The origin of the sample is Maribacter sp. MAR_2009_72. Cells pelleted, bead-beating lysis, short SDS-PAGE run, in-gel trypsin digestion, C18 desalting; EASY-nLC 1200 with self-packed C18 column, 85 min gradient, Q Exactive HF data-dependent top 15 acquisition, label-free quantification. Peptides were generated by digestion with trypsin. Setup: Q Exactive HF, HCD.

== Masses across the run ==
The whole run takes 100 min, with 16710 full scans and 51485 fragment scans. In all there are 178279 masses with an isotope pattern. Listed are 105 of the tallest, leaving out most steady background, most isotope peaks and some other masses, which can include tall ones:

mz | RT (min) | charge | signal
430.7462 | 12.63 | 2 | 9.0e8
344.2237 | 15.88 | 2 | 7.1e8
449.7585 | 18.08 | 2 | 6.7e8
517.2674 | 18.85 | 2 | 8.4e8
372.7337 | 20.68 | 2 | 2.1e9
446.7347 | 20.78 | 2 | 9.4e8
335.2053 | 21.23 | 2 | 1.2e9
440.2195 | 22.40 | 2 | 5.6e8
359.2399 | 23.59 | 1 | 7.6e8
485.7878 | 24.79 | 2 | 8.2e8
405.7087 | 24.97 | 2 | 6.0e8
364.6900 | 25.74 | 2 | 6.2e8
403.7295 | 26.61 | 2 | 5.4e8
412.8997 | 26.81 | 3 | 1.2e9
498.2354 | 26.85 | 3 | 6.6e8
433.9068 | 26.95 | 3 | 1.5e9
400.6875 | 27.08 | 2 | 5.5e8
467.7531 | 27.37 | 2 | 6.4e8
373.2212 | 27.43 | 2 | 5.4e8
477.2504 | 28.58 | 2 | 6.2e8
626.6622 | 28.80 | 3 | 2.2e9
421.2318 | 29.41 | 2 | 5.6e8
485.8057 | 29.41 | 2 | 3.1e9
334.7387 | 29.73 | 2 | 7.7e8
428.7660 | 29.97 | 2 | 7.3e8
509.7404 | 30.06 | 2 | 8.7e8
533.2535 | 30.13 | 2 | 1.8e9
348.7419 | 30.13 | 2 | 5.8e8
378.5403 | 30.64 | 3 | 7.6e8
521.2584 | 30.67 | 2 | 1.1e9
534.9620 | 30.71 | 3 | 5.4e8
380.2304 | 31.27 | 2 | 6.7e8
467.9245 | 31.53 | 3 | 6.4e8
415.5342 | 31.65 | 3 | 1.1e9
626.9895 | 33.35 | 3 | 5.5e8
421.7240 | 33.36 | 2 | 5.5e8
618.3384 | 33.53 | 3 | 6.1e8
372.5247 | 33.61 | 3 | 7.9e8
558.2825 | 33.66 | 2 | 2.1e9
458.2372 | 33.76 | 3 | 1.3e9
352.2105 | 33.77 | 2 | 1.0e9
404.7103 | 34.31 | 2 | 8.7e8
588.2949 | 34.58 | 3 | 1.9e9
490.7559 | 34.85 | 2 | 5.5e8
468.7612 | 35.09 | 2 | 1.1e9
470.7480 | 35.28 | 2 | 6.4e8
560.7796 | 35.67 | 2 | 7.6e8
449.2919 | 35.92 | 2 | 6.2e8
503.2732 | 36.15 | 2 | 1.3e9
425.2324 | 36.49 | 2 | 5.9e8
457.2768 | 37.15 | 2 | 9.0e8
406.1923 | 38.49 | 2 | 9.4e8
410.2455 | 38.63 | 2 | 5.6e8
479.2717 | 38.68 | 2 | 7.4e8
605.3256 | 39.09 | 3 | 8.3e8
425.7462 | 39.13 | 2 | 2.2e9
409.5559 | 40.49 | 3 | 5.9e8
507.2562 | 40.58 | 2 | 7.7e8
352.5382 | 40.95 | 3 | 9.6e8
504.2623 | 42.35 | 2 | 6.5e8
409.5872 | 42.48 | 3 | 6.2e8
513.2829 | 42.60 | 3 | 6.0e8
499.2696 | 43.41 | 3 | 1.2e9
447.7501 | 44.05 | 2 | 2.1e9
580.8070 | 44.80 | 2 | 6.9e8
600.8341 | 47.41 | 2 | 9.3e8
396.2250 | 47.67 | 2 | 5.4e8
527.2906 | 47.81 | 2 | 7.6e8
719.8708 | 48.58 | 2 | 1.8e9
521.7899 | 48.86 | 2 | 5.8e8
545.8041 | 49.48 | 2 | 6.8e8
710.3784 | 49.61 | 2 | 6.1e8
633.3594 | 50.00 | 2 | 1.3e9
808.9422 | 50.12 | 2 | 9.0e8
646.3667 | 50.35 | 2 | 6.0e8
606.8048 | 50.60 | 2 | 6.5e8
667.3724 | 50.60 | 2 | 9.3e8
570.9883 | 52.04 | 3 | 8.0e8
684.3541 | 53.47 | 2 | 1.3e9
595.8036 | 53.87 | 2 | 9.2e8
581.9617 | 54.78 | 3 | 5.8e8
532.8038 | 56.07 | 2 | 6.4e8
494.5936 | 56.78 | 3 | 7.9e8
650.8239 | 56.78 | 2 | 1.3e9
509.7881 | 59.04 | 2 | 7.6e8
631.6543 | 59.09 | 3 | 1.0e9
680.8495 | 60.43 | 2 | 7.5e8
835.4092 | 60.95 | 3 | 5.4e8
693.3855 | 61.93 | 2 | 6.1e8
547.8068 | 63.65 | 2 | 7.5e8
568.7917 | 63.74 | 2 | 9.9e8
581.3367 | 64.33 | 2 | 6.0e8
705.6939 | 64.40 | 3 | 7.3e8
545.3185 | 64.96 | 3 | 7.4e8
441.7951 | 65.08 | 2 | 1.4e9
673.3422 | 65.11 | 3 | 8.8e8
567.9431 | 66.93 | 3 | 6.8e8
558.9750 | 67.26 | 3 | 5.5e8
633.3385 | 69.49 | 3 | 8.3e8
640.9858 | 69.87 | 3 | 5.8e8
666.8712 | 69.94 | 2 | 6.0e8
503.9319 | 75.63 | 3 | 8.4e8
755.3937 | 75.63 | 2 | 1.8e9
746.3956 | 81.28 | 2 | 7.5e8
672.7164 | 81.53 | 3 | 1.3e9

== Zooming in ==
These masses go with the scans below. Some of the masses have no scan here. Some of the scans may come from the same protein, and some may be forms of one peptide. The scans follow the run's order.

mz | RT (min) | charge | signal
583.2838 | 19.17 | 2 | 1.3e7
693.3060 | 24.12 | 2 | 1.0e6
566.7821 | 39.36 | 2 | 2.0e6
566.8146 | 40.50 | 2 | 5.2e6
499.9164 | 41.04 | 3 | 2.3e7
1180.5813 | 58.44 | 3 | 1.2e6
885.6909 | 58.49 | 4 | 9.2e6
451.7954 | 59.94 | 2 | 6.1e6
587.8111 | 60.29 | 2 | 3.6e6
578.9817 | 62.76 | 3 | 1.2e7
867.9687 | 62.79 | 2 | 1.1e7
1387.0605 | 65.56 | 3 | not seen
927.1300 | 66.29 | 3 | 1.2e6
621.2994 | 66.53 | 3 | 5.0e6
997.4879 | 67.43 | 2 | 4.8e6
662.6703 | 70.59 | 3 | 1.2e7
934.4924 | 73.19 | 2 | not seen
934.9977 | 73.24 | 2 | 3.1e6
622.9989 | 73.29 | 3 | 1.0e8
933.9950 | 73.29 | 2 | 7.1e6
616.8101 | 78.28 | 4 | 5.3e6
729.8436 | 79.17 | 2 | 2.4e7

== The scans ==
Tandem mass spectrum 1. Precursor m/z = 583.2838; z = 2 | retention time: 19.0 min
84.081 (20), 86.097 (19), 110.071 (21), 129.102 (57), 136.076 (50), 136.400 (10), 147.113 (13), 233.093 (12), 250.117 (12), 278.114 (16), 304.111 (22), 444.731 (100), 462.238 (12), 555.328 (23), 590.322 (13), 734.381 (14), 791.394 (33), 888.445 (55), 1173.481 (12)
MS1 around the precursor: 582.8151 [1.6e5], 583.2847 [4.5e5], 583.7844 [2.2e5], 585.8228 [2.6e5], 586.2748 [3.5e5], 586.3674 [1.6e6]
Top candidate: YNPGGSVNTTR
Conf.: high, 90%
Protein: C-terminal processing protease CtpA/Prc, contains a PDZ domain (SAMN05192545_1074, A0ABY0U8W5, Maribacter dokdonensis)
Marked peaks: 590.322 y5, 734.381 y7, 791.394 y8, 888.445 y9, 444.731 y9++, 278.114 b2, 250.117 a2, 136.076 imm. Y

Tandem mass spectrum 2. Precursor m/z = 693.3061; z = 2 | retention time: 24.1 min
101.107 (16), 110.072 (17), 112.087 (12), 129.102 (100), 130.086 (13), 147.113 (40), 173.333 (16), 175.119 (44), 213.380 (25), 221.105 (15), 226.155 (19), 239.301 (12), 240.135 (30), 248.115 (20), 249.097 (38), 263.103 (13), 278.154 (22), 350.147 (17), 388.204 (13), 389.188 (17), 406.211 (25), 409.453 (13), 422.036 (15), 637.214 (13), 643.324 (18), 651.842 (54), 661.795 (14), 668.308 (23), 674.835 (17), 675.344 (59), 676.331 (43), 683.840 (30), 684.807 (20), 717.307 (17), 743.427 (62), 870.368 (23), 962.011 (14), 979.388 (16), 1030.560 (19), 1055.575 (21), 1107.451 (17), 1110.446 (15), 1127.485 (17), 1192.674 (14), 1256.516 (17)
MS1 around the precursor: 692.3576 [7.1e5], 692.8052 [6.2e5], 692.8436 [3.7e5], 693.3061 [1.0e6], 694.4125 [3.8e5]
Top candidate: KEQESDFDQMK with an M+1 precursor
Conf.: very high, 99%
Marked peaks: 147.113 y1, 278.154 y2, 406.211 y3, 668.308 y5, 870.368 y7, 1127.485 y9, 1256.516 y10, 717.307 b6, 979.388 b8, 1107.451 b9, 129.102 y1-H2O, 130.086 y1-NH3, 388.204 y3-H2O, 389.188 y3-NH3, 1110.446 y9-NH3, 240.135 b2-H2O, 350.147 b6-H2O++, 101.107 a1

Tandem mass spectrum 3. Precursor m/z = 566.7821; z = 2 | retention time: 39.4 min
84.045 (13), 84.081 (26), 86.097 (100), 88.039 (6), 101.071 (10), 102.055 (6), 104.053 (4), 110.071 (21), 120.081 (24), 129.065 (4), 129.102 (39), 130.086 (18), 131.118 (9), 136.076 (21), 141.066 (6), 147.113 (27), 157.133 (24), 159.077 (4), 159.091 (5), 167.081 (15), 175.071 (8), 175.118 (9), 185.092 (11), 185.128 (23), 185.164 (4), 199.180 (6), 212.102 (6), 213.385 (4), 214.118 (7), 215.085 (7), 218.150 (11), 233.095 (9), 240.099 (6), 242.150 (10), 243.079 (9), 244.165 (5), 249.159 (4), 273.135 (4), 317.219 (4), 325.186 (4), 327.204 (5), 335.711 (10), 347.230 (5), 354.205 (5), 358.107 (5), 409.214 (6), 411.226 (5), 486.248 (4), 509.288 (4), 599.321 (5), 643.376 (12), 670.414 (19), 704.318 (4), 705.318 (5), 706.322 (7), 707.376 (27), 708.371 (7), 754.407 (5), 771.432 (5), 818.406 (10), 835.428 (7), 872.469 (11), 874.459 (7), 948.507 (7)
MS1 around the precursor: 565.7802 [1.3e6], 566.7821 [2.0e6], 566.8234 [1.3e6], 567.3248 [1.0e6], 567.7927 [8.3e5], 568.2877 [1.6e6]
Top candidate: EMDSPE[Methyl]LVAK
Conf.: high, 85%
Protein: SDR family oxidoreductase (V1I91_00355, A0ABU7INI0, Maribacter cobaltidurans)
Marked peaks: 147.113 y1, 218.150 y2, 317.219 y3, 670.414 y6, 335.711 y6++, 872.469 y8, 129.102 y1-H2O, 130.086 y1-NH3, 243.079 b2-H2O, 358.107 b3-H2O, 102.055 a1, 233.095 a2, 354.205 int PE[Methyl]L, 84.045 imm. E-H2O, 84.081 imm. K-NH3, 86.097 imm. L/I, 88.039 imm. D, 104.053 imm. M

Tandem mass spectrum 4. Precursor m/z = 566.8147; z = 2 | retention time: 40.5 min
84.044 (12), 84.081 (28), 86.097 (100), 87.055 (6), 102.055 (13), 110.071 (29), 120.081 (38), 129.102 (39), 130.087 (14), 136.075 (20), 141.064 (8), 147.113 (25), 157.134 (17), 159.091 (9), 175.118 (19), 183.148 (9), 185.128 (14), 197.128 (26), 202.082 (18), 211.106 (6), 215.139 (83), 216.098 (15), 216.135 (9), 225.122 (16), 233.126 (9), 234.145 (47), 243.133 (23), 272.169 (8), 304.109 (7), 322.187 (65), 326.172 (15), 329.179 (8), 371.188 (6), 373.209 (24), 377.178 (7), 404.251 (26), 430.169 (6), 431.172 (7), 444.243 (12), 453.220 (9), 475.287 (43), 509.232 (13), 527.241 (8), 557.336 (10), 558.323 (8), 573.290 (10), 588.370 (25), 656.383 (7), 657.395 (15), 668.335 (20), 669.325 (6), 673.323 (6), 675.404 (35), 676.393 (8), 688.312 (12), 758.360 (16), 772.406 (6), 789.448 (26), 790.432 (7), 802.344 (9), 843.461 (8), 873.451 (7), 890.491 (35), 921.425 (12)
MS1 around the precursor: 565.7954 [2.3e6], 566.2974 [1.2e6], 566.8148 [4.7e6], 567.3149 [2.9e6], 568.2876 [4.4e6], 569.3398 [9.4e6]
Top candidate: ELTNSLAGISK
Conf.: very high, 99%
Protein: C-terminal processing protease CtpA/Prc, contains a PDZ domain (SAMN05192545_1074, A0ABY0U8W5, Maribacter dokdonensis)
Marked peaks: 147.113 y1, 234.145 y2, 404.251 y4, 475.287 y5, 588.370 y6, 675.404 y7, 789.448 y8, 890.491 y9, 243.133 b2, 129.102 y1-H2O, 130.087 y1-NH3, 216.135 y2-H2O, 657.395 y7-H2O, 225.122 b2-H2O, 326.172 b3-H2O, 527.241 b5-H2O, 102.055 a1, 215.139 a2, 157.134 int LA-CO, 185.128 int LA, 202.082 int NS, 216.098 int TN, 329.179 int LTN, 84.044 imm. E-H2O, 84.081 imm. K-NH3, 86.097 imm. L/I, 87.055 imm. N

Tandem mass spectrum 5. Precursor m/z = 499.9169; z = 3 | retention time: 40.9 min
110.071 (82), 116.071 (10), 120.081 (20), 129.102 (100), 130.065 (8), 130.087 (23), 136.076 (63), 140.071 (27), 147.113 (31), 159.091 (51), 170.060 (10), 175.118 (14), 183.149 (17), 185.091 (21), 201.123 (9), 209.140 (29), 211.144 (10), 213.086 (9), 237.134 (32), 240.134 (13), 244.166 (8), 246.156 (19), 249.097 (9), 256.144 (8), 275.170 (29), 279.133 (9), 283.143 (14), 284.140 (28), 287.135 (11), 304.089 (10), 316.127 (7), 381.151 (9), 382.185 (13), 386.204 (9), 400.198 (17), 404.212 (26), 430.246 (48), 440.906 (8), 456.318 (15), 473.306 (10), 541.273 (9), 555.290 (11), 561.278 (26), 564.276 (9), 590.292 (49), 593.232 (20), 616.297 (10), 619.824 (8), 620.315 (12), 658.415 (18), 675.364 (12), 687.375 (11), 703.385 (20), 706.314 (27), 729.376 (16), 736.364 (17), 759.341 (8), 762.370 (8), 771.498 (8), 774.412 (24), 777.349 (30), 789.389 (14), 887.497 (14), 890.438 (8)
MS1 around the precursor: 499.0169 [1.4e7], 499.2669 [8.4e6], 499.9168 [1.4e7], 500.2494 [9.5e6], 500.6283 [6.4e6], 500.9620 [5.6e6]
Top candidate: ETNEHIAIWEGAK
Conf.: very high, 99%
Marked peaks: 147.113 y1, 275.170 y3, 404.212 y4, 590.292 y5, 774.412 y7, 887.497 y8, 129.102 y1-H2O, 130.087 y1-NH3, 201.123 y2-NH3, 386.204 y4-H2O, 287.135 y5-NH3++, 213.086 b2-H2O, 593.232 b5-H2O, 706.314 b6-H2O, 777.349 b7-H2O, 890.438 b8-H2O, 381.151 int NEH, 110.071 imm. H, 159.091 imm. W

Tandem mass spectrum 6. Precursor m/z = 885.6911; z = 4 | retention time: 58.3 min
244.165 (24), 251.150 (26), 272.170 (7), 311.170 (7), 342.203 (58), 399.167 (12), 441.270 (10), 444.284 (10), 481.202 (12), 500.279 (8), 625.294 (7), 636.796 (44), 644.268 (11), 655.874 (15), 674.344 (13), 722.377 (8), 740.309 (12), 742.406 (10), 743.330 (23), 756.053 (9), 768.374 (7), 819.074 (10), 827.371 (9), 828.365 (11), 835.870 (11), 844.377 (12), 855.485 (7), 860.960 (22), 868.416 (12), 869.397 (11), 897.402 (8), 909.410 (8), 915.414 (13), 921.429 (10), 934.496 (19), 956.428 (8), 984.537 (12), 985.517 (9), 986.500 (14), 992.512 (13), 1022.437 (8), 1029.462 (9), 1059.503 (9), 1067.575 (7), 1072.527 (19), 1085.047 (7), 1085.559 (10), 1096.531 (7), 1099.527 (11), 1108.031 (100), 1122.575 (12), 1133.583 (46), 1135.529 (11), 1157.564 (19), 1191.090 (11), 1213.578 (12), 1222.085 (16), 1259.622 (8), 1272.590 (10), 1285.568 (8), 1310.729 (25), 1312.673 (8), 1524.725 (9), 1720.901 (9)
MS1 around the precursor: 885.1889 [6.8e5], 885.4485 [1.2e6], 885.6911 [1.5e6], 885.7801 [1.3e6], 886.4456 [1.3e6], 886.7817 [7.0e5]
Top candidate: HIDDYVTANKDPWDFPNAGAPTKEILEQQPK with an M+2 precursor
Conf.: very high, 99%
Marked peaks: 244.165 y2, 500.279 y4, 742.406 y6, 855.485 y7, 984.537 y8, 1310.729 y11, 655.874 y11++, 1720.901 y16, 860.960 y16++, 934.496 y17++, 1085.047 y19++, 1133.583 y20++, 756.053 y20+++, 1191.090 y21++, 1096.531 y29+++, 251.150 b2, 481.202 b4, 644.268 b5, 743.330 b6, 844.377 b7, 915.414 b8, 1029.462 b9, 1157.564 b10, 1272.590 b11, 636.796 b11++, 835.870 b14++, 909.410 b15++, 897.402 b8-H2O, 827.371 b14-NH3++, 399.167 int DPW

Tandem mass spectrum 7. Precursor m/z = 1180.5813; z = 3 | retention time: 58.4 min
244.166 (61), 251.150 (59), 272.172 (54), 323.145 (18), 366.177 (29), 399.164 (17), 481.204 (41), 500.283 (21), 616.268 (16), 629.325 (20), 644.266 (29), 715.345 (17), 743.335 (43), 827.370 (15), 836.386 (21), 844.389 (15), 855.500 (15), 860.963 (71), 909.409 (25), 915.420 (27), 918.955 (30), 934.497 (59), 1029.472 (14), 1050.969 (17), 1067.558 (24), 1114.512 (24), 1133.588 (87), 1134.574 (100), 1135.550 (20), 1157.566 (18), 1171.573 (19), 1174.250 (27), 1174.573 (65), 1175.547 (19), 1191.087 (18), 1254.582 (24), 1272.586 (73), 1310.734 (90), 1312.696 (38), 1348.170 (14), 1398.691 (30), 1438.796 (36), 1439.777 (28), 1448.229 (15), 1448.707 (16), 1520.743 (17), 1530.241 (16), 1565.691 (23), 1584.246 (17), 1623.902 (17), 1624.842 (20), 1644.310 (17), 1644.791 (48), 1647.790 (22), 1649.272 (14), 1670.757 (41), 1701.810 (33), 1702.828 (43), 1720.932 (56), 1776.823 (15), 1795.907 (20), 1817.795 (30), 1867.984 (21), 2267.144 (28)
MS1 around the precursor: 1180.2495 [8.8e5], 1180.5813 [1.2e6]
Top candidate: HIDDYVTANKDPWDFPNAGAPTKEILEQQPK with an M+2 precursor
Conf.: very high, 99%
Marked peaks: 244.166 y2, 500.283 y4, 629.325 y5, 855.500 y7, 1310.734 y11, 1438.796 y13, 1623.902 y15, 1720.932 y16, 860.963 y16++, 1867.984 y17, 934.497 y17++, 1133.588 y20++, 1191.087 y21++, 1644.310 y29++, 251.150 b2, 366.177 b3, 481.204 b4, 644.266 b5, 743.335 b6, 844.389 b7, 915.420 b8, 1029.472 b9, 1157.566 b10, 1272.586 b11, 1670.757 b14, 1817.795 b15, 909.409 b15++, 1114.512 b20++, 1398.691 b25++, 1647.790 b29++, 1520.743 y27-NH3++, 1254.582 b11-H2O, 827.370 b14-NH3++, 616.268 a5, 715.345 a6, 1174.250 p-NH3+++, 399.164 int DPW

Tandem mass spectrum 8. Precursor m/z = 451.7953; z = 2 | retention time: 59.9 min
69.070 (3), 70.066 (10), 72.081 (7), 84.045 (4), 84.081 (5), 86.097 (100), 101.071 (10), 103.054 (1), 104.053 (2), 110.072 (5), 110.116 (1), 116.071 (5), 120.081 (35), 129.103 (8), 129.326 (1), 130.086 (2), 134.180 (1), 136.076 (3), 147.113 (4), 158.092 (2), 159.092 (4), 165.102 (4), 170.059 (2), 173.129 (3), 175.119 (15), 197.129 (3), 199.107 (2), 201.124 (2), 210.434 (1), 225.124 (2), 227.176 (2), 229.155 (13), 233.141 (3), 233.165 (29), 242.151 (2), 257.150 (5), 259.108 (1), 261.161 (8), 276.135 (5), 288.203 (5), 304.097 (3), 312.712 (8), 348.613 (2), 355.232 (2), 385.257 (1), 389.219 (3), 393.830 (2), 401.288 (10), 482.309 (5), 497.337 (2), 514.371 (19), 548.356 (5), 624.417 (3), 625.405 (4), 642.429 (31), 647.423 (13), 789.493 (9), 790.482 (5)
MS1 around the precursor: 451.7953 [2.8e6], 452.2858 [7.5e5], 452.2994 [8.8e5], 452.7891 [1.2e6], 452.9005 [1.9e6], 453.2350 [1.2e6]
Top candidate: IFQLLLR
Conf.: very high, 99%
Marked peaks: 175.119 y1, 288.203 y2, 401.288 y3, 514.371 y4, 642.429 y5, 789.493 y6, 261.161 b2, 389.219 b3, 158.092 y1-NH3, 625.405 y5-NH3, 233.165 a2, 227.176 int LL, 242.151 int QL, 276.135 int FQ, 355.232 int QLL, 84.045 imm. Q-NH3, 86.097 imm. L/I, 101.071 imm. Q, 120.081 imm. F

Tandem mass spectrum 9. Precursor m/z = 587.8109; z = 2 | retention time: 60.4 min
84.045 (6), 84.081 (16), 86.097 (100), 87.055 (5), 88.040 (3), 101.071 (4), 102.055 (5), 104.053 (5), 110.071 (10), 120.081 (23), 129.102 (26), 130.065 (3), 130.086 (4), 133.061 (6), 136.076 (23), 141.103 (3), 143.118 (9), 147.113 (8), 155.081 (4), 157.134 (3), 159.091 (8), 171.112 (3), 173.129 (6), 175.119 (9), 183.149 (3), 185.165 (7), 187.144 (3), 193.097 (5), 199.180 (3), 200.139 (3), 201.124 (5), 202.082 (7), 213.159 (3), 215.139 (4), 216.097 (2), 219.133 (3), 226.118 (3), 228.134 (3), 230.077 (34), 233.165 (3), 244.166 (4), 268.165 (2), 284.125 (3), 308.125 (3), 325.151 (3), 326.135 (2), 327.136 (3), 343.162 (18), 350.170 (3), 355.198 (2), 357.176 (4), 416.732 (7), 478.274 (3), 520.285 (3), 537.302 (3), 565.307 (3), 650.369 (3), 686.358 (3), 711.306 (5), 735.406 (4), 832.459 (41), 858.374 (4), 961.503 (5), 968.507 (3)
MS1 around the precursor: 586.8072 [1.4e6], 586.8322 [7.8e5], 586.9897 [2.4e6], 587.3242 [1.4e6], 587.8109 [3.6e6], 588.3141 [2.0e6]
Top candidate: NDIPGLSSLMK
Conf.: very high, 99%
Marked peaks: 147.113 y1, 478.274 y4, 565.307 y5, 735.406 y7, 832.459 y8, 416.732 y8++, 230.077 b2, 343.162 b3, 129.102 y1-H2O, 130.086 y1-NH3, 325.151 b3-H2O, 326.135 b3-NH3, 87.055 a1, 202.082 a2, 143.118 int GL-CO, 155.081 int PG, 171.112 int GL, 173.129 int LS-CO, 201.124 int LS, 268.165 int IPG, 355.198 int PGLS, 84.081 imm. K-NH3, 86.097 imm. L/I, 88.040 imm. D, 104.053 imm. M

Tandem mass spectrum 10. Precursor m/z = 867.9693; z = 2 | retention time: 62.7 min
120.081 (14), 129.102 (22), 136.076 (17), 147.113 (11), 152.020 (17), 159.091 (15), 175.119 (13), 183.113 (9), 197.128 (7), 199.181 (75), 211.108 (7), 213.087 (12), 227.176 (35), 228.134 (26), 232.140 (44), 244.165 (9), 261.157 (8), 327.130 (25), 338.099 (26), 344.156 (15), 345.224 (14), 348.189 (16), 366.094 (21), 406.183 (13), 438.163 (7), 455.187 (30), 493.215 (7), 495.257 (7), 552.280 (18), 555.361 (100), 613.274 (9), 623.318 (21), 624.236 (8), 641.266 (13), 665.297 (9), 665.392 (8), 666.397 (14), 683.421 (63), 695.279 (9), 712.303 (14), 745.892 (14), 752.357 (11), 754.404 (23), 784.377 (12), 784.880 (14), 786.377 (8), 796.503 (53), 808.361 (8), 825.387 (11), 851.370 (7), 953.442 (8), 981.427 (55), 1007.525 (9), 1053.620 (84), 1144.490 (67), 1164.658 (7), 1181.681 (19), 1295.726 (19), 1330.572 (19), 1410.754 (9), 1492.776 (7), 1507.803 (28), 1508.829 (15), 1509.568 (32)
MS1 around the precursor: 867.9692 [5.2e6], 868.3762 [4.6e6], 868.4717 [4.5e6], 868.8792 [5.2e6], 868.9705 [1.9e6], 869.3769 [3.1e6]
Top candidate: INPDNQWAIQPLIGR
Conf.: very high, 99%
Protein: C-terminal processing protease CtpA/Prc, contains a PDZ domain (SAMN05192545_1074, A0ABY0U8W5, Maribacter dokdonensis)
Marked peaks: 175.119 y1, 232.140 y2, 345.224 y3, 555.361 y5, 683.421 y6, 796.503 y7, 1053.620 y9, 1181.681 y10, 1295.726 y11, 1410.754 y12, 1507.803 y13, 754.404 y13++, 228.134 b2, 666.397 y6-NH3, 1164.658 y10-NH3, 745.892 y13-NH3++, 211.108 b2-NH3, 851.370 b7-NH3, 199.181 int LI-CO, 213.087 int PD, 227.176 int LI, 327.130 int NPD, 455.187 int PDNQ, 641.266 int PDNQW, 712.303 int PDNQWA, 159.091 imm. W

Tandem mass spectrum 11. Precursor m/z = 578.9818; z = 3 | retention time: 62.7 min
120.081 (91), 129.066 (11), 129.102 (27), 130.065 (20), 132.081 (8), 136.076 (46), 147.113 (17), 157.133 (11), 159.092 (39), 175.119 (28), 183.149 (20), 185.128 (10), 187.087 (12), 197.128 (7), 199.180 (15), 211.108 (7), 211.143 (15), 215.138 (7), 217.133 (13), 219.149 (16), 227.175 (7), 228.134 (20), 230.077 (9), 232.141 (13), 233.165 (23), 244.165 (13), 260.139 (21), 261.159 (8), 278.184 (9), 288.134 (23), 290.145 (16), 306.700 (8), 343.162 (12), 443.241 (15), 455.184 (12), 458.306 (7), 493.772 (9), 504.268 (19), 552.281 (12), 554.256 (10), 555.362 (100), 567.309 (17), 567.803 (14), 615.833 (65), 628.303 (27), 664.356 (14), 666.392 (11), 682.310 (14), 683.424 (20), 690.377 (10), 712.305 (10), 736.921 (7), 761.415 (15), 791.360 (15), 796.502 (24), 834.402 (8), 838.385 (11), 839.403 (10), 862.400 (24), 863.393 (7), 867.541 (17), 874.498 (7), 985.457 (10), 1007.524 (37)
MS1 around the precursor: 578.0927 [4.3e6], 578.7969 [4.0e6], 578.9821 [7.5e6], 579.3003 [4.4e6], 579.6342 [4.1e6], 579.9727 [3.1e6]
The same neutral mass as scan 10, in a different charge state and at about the same time. Shared peaks include that scan's b2, y1, y2, y5, y6 and y7.
Top candidate: INPDNQWAIQPLIGR
Conf.: very high, 99%
Protein: C-terminal processing protease CtpA/Prc, contains a PDZ domain (SAMN05192545_1074, A0ABY0U8W5, Maribacter dokdonensis)
Marked peaks: 175.119 y1, 232.141 y2, 458.306 y4, 555.362 y5, 278.184 y5++, 683.424 y6, 796.502 y7, 867.541 y8, 228.134 b2, 554.256 b5, 682.310 b6, 666.392 y6-NH3, 211.108 b2-NH3, 712.305 int PDNQWA, 159.092 imm. W

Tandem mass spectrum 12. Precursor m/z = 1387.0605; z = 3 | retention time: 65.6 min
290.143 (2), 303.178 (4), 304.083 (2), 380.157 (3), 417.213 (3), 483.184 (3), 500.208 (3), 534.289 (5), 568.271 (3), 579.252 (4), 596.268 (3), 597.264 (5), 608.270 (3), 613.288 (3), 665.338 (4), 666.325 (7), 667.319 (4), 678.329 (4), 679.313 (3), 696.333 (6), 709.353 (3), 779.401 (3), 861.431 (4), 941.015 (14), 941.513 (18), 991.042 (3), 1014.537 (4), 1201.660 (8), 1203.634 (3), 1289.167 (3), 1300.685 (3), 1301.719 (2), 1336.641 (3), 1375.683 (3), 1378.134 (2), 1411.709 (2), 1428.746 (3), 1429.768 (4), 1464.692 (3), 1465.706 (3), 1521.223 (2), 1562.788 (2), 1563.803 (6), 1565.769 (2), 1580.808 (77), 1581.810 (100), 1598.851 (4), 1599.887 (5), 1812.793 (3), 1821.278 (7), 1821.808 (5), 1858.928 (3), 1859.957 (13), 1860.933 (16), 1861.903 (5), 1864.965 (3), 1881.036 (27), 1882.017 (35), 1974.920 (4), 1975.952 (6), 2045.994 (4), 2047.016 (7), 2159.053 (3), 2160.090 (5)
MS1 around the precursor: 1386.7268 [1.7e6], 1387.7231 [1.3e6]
Top candidate: unknown

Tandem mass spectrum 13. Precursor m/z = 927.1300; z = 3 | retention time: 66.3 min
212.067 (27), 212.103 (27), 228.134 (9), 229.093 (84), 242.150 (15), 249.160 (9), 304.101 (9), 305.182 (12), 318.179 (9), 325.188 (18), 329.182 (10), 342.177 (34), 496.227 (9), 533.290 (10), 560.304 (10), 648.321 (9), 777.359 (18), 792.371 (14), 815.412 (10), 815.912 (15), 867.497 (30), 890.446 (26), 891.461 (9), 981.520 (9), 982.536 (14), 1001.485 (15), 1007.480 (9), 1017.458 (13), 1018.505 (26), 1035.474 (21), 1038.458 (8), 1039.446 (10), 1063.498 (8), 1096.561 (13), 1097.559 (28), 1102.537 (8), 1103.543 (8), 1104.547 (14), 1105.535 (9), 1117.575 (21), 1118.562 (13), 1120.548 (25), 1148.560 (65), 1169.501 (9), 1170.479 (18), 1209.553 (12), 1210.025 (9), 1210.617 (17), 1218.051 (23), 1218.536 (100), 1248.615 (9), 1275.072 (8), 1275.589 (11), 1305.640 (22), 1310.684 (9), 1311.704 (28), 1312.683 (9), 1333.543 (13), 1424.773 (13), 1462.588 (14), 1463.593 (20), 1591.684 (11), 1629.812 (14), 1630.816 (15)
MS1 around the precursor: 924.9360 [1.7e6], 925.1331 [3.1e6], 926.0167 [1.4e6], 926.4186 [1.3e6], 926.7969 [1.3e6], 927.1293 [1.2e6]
Top candidate: IYDEREQTIPNLGMVQLEDVETGK with an M+2 precursor
Conf.: high, 90%
Marked peaks: 305.182 y3, 533.290 y5, 648.321 y6, 777.359 y7, 890.446 y8, 1018.505 y9, 1117.575 y10, 1248.615 y11, 1305.640 y12, 1629.812 y15, 815.412 y15++, 1035.474 b8, 1148.560 b9, 1001.485 y9-NH3, 1017.458 b8-H2O, 249.160 a2, 1007.480 a8, 325.188 int IPN, 815.912 y15++ iso1, 1630.816 y15 iso1

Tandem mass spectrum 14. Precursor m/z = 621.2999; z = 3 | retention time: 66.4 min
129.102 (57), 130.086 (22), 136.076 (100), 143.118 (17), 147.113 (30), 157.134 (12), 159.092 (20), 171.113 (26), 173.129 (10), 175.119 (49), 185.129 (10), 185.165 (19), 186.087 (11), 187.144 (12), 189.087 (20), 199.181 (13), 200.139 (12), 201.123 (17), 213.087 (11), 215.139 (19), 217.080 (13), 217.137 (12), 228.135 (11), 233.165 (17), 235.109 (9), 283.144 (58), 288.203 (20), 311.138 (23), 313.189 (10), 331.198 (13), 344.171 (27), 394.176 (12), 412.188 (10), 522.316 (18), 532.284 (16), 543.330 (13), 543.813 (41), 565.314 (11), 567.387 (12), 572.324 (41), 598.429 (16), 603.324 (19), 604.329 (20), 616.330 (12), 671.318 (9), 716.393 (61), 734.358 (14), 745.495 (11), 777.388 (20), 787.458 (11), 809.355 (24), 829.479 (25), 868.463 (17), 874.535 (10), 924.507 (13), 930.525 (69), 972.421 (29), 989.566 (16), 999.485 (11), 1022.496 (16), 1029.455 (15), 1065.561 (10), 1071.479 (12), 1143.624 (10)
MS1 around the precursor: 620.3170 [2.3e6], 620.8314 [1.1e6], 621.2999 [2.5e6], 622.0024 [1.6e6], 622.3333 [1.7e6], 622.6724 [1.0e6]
Top candidate: SEGDSPAFFHMIPTGLR
Conf.: low, 55%
Marked peaks: 175.119 y1, 288.203 y2, 543.330 y5, 787.458 y7, 924.507 y8, 217.080 b2, 189.087 a2

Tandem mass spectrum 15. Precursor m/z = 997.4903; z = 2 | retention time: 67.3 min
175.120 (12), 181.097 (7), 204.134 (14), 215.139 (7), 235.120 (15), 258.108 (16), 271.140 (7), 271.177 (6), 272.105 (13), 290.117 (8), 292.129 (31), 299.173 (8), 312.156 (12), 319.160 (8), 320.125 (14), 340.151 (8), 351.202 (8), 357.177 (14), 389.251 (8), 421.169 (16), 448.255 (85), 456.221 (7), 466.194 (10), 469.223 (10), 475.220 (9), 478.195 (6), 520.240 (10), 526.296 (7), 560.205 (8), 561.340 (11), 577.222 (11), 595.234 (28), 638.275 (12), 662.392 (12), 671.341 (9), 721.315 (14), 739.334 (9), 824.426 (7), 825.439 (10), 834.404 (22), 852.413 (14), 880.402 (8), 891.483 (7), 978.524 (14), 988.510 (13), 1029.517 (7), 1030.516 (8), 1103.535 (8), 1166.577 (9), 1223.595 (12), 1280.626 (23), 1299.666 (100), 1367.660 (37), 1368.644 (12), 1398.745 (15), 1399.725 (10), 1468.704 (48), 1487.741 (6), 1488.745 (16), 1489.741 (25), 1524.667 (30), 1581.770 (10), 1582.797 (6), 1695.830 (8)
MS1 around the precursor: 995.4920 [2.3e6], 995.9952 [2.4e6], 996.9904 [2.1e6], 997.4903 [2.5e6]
Top candidate: SSYQEVPVDYYTLPFGK with an M+1 precursor
Conf.: very high, 99%
Marked peaks: 204.134 y2, 351.202 y3, 448.255 y4, 561.340 y5, 662.392 y6, 825.439 y7, 988.510 y8, 1103.535 y9, 1299.666 y11, 1398.745 y12, 466.194 b4, 595.234 b5, 320.125 b3-H2O, 577.222 b5-H2O, 312.156 int PVD, 357.177 int QEV, 421.169 int YQE, 475.220 int PVDY, 520.240 int YQEV, 739.334 int PVDYYT

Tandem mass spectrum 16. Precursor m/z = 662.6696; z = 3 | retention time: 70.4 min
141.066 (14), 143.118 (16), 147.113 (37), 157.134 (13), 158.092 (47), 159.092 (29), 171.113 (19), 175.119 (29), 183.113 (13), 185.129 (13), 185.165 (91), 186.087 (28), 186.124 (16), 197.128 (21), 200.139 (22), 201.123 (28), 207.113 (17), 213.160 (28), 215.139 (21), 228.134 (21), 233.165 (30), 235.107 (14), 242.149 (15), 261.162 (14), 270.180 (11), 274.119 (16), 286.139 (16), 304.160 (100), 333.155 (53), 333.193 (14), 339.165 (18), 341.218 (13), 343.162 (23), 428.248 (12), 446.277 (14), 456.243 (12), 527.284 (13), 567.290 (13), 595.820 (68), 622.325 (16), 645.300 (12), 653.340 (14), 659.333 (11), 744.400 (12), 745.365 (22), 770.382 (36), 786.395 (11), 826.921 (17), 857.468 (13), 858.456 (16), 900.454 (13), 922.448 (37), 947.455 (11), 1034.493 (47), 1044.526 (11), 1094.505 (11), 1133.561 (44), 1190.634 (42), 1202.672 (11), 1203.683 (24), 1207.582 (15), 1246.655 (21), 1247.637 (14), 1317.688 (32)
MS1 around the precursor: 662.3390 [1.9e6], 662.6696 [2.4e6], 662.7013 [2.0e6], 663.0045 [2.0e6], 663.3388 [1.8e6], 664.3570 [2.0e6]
Top candidate: NAFISFDPNYRVDLWK with an M+1 precursor
Conf.: very high, 99%
Marked peaks: 147.113 y1, 333.193 y2, 446.277 y3, 1190.634 y9, 595.820 y9++, 653.340 y10++, 770.382 y12++, 900.454 y14++, 186.087 b2, 333.155 b3, 158.092 a2, 745.365 int PNYRVD, 159.092 imm. W

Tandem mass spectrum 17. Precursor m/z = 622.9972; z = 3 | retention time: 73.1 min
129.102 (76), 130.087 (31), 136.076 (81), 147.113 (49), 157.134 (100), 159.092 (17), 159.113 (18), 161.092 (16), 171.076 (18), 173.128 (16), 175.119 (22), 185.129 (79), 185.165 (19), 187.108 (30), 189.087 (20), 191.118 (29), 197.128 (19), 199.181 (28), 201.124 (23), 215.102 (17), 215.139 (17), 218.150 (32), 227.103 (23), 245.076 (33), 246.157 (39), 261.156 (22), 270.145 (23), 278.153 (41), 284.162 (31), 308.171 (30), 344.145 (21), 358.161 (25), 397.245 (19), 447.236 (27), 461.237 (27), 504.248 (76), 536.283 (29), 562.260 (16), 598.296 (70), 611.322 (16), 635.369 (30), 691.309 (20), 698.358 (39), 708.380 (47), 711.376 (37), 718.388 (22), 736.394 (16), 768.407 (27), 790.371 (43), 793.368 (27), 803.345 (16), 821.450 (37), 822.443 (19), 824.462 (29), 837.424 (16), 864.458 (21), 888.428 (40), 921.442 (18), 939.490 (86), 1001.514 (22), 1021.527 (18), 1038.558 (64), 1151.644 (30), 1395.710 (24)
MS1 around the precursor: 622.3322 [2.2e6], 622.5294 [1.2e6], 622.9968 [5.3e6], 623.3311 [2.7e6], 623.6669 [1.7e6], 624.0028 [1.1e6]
Top candidate: LATSVDELVDLLHNEAK
Conf.: very high, 99%
Marked peaks: 147.113 y1, 218.150 y2, 461.237 y4, 598.296 y5, 711.376 y6, 824.462 y7, 939.490 y8, 1038.558 y9, 1151.644 y10, 1395.710 y12, 698.358 y12++, 185.129 b2, 129.102 y1-H2O, 130.087 y1-NH3, 201.124 y2-NH3, 1021.527 y9-NH3, 157.134 a2, 344.145 int VDE, 358.161 int DEL

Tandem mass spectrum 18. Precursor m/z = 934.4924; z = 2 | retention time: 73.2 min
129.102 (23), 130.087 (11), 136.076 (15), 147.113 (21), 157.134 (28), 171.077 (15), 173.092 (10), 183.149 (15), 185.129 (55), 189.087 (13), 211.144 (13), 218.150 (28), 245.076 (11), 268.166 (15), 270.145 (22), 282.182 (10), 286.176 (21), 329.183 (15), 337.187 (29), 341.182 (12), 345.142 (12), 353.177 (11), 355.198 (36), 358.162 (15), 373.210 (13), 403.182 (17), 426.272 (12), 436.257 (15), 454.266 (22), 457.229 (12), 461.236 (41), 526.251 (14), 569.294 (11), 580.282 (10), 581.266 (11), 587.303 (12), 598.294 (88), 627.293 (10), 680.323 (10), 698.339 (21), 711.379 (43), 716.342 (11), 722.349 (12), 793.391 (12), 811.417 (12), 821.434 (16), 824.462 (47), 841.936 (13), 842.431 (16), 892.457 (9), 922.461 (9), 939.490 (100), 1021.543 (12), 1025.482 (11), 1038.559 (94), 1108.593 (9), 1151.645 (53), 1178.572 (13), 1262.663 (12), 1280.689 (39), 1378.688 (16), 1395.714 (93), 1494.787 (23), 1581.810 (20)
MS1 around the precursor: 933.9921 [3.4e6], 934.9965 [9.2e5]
Top candidate: LATSVDELVDLLHNEAK with an M+1 precursor
Conf.: very high, 99%
Marked peaks: 147.113 y1, 218.150 y2, 461.236 y4, 598.294 y5, 711.379 y6, 824.462 y7, 939.490 y8, 1038.559 y9, 1151.645 y10, 1280.689 y11, 1395.714 y12, 1494.787 y13, 1581.810 y14, 841.936 y15++, 185.129 b2, 286.176 b3, 373.210 b4, 587.303 b6, 716.342 b7, 129.102 y1-H2O, 130.087 y1-NH3, 329.183 y3-H2O, 580.282 y5-H2O, 581.266 y5-NH3, 922.461 y8-NH3, 1262.663 y11-H2O, 1378.688 y12-NH3, 268.166 b3-H2O, 355.198 b4-H2O, 454.266 b5-H2O, 569.294 b6-H2O, 698.339 b7-H2O, 811.417 b8-H2O, 157.134 a2, 171.077 int TS-H2O, 173.092 int AT, 189.087 int TS, 245.076 int DE, 358.162 int DEL, 403.182 int TSVD, 457.229 int VDEL, 842.431 y15++ iso1

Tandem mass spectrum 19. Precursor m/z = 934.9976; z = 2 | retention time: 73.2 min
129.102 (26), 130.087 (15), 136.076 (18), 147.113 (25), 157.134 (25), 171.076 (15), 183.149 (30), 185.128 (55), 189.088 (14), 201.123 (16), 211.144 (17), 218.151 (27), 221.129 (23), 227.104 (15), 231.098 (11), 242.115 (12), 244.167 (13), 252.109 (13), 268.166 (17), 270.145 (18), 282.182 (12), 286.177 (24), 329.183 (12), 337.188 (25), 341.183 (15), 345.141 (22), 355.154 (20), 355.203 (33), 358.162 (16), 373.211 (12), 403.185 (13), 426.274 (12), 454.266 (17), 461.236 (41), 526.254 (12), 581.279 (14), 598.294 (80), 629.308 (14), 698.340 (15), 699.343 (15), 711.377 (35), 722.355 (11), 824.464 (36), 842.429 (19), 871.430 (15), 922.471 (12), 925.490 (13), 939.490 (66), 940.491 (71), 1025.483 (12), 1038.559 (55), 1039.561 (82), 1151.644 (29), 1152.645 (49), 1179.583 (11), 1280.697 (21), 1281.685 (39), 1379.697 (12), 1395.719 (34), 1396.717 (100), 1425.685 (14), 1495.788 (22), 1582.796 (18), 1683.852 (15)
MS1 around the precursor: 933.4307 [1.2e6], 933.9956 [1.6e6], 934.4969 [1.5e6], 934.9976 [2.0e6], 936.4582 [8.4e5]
Top candidate: LATSVDELVDLLHNEAK with an M+2 precursor
Conf.: very high, 99%
Marked peaks: 147.113 y1, 218.151 y2, 461.236 y4, 598.294 y5, 711.377 y6, 824.464 y7, 939.490 y8, 1038.559 y9, 1151.644 y10, 1280.697 y11, 1395.719 y12, 185.128 b2, 286.177 b3, 373.211 b4, 129.102 y1-H2O, 130.087 y1-NH3, 201.123 y2-NH3, 329.183 y3-H2O, 922.471 y8-NH3, 268.166 b3-H2O, 355.203 b4-H2O, 454.266 b5-H2O, 698.340 b7-H2O, 157.134 a2, 925.490 p-NH3++, 171.076 int TS-H2O, 189.088 int TS, 252.109 int HN, 358.162 int DEL, 403.185 int TSVD, 699.343 b7-H2O iso1, 940.491 y8 iso1, 1039.561 y9 iso1, 1152.645 y10 iso1, 1396.717 y12 iso1

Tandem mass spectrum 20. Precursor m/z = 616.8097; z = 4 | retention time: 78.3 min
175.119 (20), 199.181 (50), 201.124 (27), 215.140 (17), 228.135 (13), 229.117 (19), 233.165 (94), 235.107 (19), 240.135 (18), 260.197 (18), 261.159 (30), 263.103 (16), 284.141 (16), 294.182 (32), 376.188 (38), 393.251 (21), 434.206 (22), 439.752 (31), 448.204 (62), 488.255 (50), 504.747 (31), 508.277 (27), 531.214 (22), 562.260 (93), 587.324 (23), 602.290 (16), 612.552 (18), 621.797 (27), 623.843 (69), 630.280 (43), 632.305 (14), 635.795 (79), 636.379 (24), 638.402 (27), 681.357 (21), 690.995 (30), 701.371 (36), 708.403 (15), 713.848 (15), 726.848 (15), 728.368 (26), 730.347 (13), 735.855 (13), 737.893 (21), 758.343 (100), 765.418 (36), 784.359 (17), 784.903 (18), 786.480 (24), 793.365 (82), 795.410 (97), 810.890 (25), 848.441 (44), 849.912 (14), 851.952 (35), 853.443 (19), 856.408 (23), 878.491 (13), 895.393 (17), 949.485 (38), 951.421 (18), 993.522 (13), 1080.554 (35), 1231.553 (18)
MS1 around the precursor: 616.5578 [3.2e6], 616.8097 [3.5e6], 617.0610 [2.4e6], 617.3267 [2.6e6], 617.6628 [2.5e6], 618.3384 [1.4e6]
Top candidate: DRDGSVQHLDFLSDLEKDVFK with an M+1 precursor
Conf.: very high, 99%
Marked peaks: 294.182 y2, 393.251 y3, 508.277 y4, 636.379 y5, 765.418 y6, 878.491 y7, 439.752 y7++, 993.522 y8, 1080.554 y9, 728.368 y12++, 784.903 y13++, 853.443 y14++, 531.214 b5, 630.280 b6, 758.343 b7, 895.393 b8, 448.204 b8++, 504.747 b9++, 562.260 b10++, 635.795 b11++, 735.855 b13++, 793.365 b14++, 849.912 b15++, 690.995 b18+++, 488.255 y8-H2O++, 726.848 b13-H2O++, 784.359 b14-H2O++, 602.290 a6, 730.347 a7, 201.124 int LS, 228.135 int VQ, 229.117 int LD, 233.165 int FL-CO, 235.107 int DF-CO, 261.159 int FL, 263.103 int DF, 376.188 int LDF

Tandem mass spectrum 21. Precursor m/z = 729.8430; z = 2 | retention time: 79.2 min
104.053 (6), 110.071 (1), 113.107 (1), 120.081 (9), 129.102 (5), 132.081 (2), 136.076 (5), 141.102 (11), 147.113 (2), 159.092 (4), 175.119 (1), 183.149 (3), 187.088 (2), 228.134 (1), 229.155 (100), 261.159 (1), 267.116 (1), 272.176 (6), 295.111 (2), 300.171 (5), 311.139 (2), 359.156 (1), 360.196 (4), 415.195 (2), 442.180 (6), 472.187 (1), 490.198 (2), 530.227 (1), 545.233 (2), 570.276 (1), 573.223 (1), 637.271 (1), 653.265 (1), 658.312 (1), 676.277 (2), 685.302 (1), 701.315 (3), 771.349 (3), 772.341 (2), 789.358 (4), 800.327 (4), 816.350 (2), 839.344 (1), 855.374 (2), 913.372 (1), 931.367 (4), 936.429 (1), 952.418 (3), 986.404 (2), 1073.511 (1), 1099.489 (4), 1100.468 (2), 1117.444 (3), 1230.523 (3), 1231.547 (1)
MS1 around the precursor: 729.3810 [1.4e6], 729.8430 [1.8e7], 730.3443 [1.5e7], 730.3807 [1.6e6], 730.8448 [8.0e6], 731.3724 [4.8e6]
Top candidate: no confident match

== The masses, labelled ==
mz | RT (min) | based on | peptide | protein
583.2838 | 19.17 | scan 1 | YNPGGSVNTTR | C-terminal processing protease CtpA/Prc, contains a PDZ domain (A0ABY0U8W5)
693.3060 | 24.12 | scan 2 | KEQESDFDQMK with an M+1 precursor | -
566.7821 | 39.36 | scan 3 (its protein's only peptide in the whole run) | EMDSPE[Methyl]LVAK | SDR family oxidoreductase (A0ABU7INI0) (rests on one peptide)
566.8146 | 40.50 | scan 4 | ELTNSLAGISK | C-terminal processing protease CtpA/Prc, contains a PDZ domain (A0ABY0U8W5)
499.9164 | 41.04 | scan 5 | ETNEHIAIWEGAK | -
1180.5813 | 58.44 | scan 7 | HIDDYVTANKDPWDFPNAGAPTKEILEQQPK with an M+2 precursor | -
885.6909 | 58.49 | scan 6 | HIDDYVTANKDPWDFPNAGAPTKEILEQQPK with an M+2 precursor | -
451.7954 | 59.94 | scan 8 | IFQLLLR | -
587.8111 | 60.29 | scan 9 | NDIPGLSSLMK | -
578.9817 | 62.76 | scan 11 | INPDNQWAIQPLIGR | C-terminal processing protease CtpA/Prc, contains a PDZ domain (A0ABY0U8W5)
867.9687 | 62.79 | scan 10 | INPDNQWAIQPLIGR | C-terminal processing protease CtpA/Prc, contains a PDZ domain (A0ABY0U8W5)
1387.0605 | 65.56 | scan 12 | unlabelled | -
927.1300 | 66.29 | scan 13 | IYDEREQTIPNLGMVQLEDVETGK with an M+2 precursor | -
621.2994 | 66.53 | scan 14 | SEGDSPAFFHMIPTGLR (uncertain) | -
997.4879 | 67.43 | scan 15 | SSYQEVPVDYYTLPFGK with an M+1 precursor | -
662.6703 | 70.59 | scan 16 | NAFISFDPNYRVDLWK with an M+1 precursor | -
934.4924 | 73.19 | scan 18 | LATSVDELVDLLHNEAK with an M+1 precursor | -
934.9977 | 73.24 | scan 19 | LATSVDELVDLLHNEAK with an M+2 precursor | -
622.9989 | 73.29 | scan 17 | LATSVDELVDLLHNEAK | -
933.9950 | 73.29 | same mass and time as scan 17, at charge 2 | LATSVDELVDLLHNEAK | -
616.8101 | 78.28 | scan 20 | DRDGSVQHLDFLSDLEKDVFK with an M+1 precursor | -
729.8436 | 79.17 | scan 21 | unlabelled | -

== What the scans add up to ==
- Scans 1, 4, 10 and 11: 3 peptides of C-terminal processing protease CtpA/Prc, contains a PDZ domain (SAMN05192545_1074, A0ABY0U8W5, Maribacter dokdonensis). These scans cover residues 108-118, 265-275 and 389-403 of its 489 residues.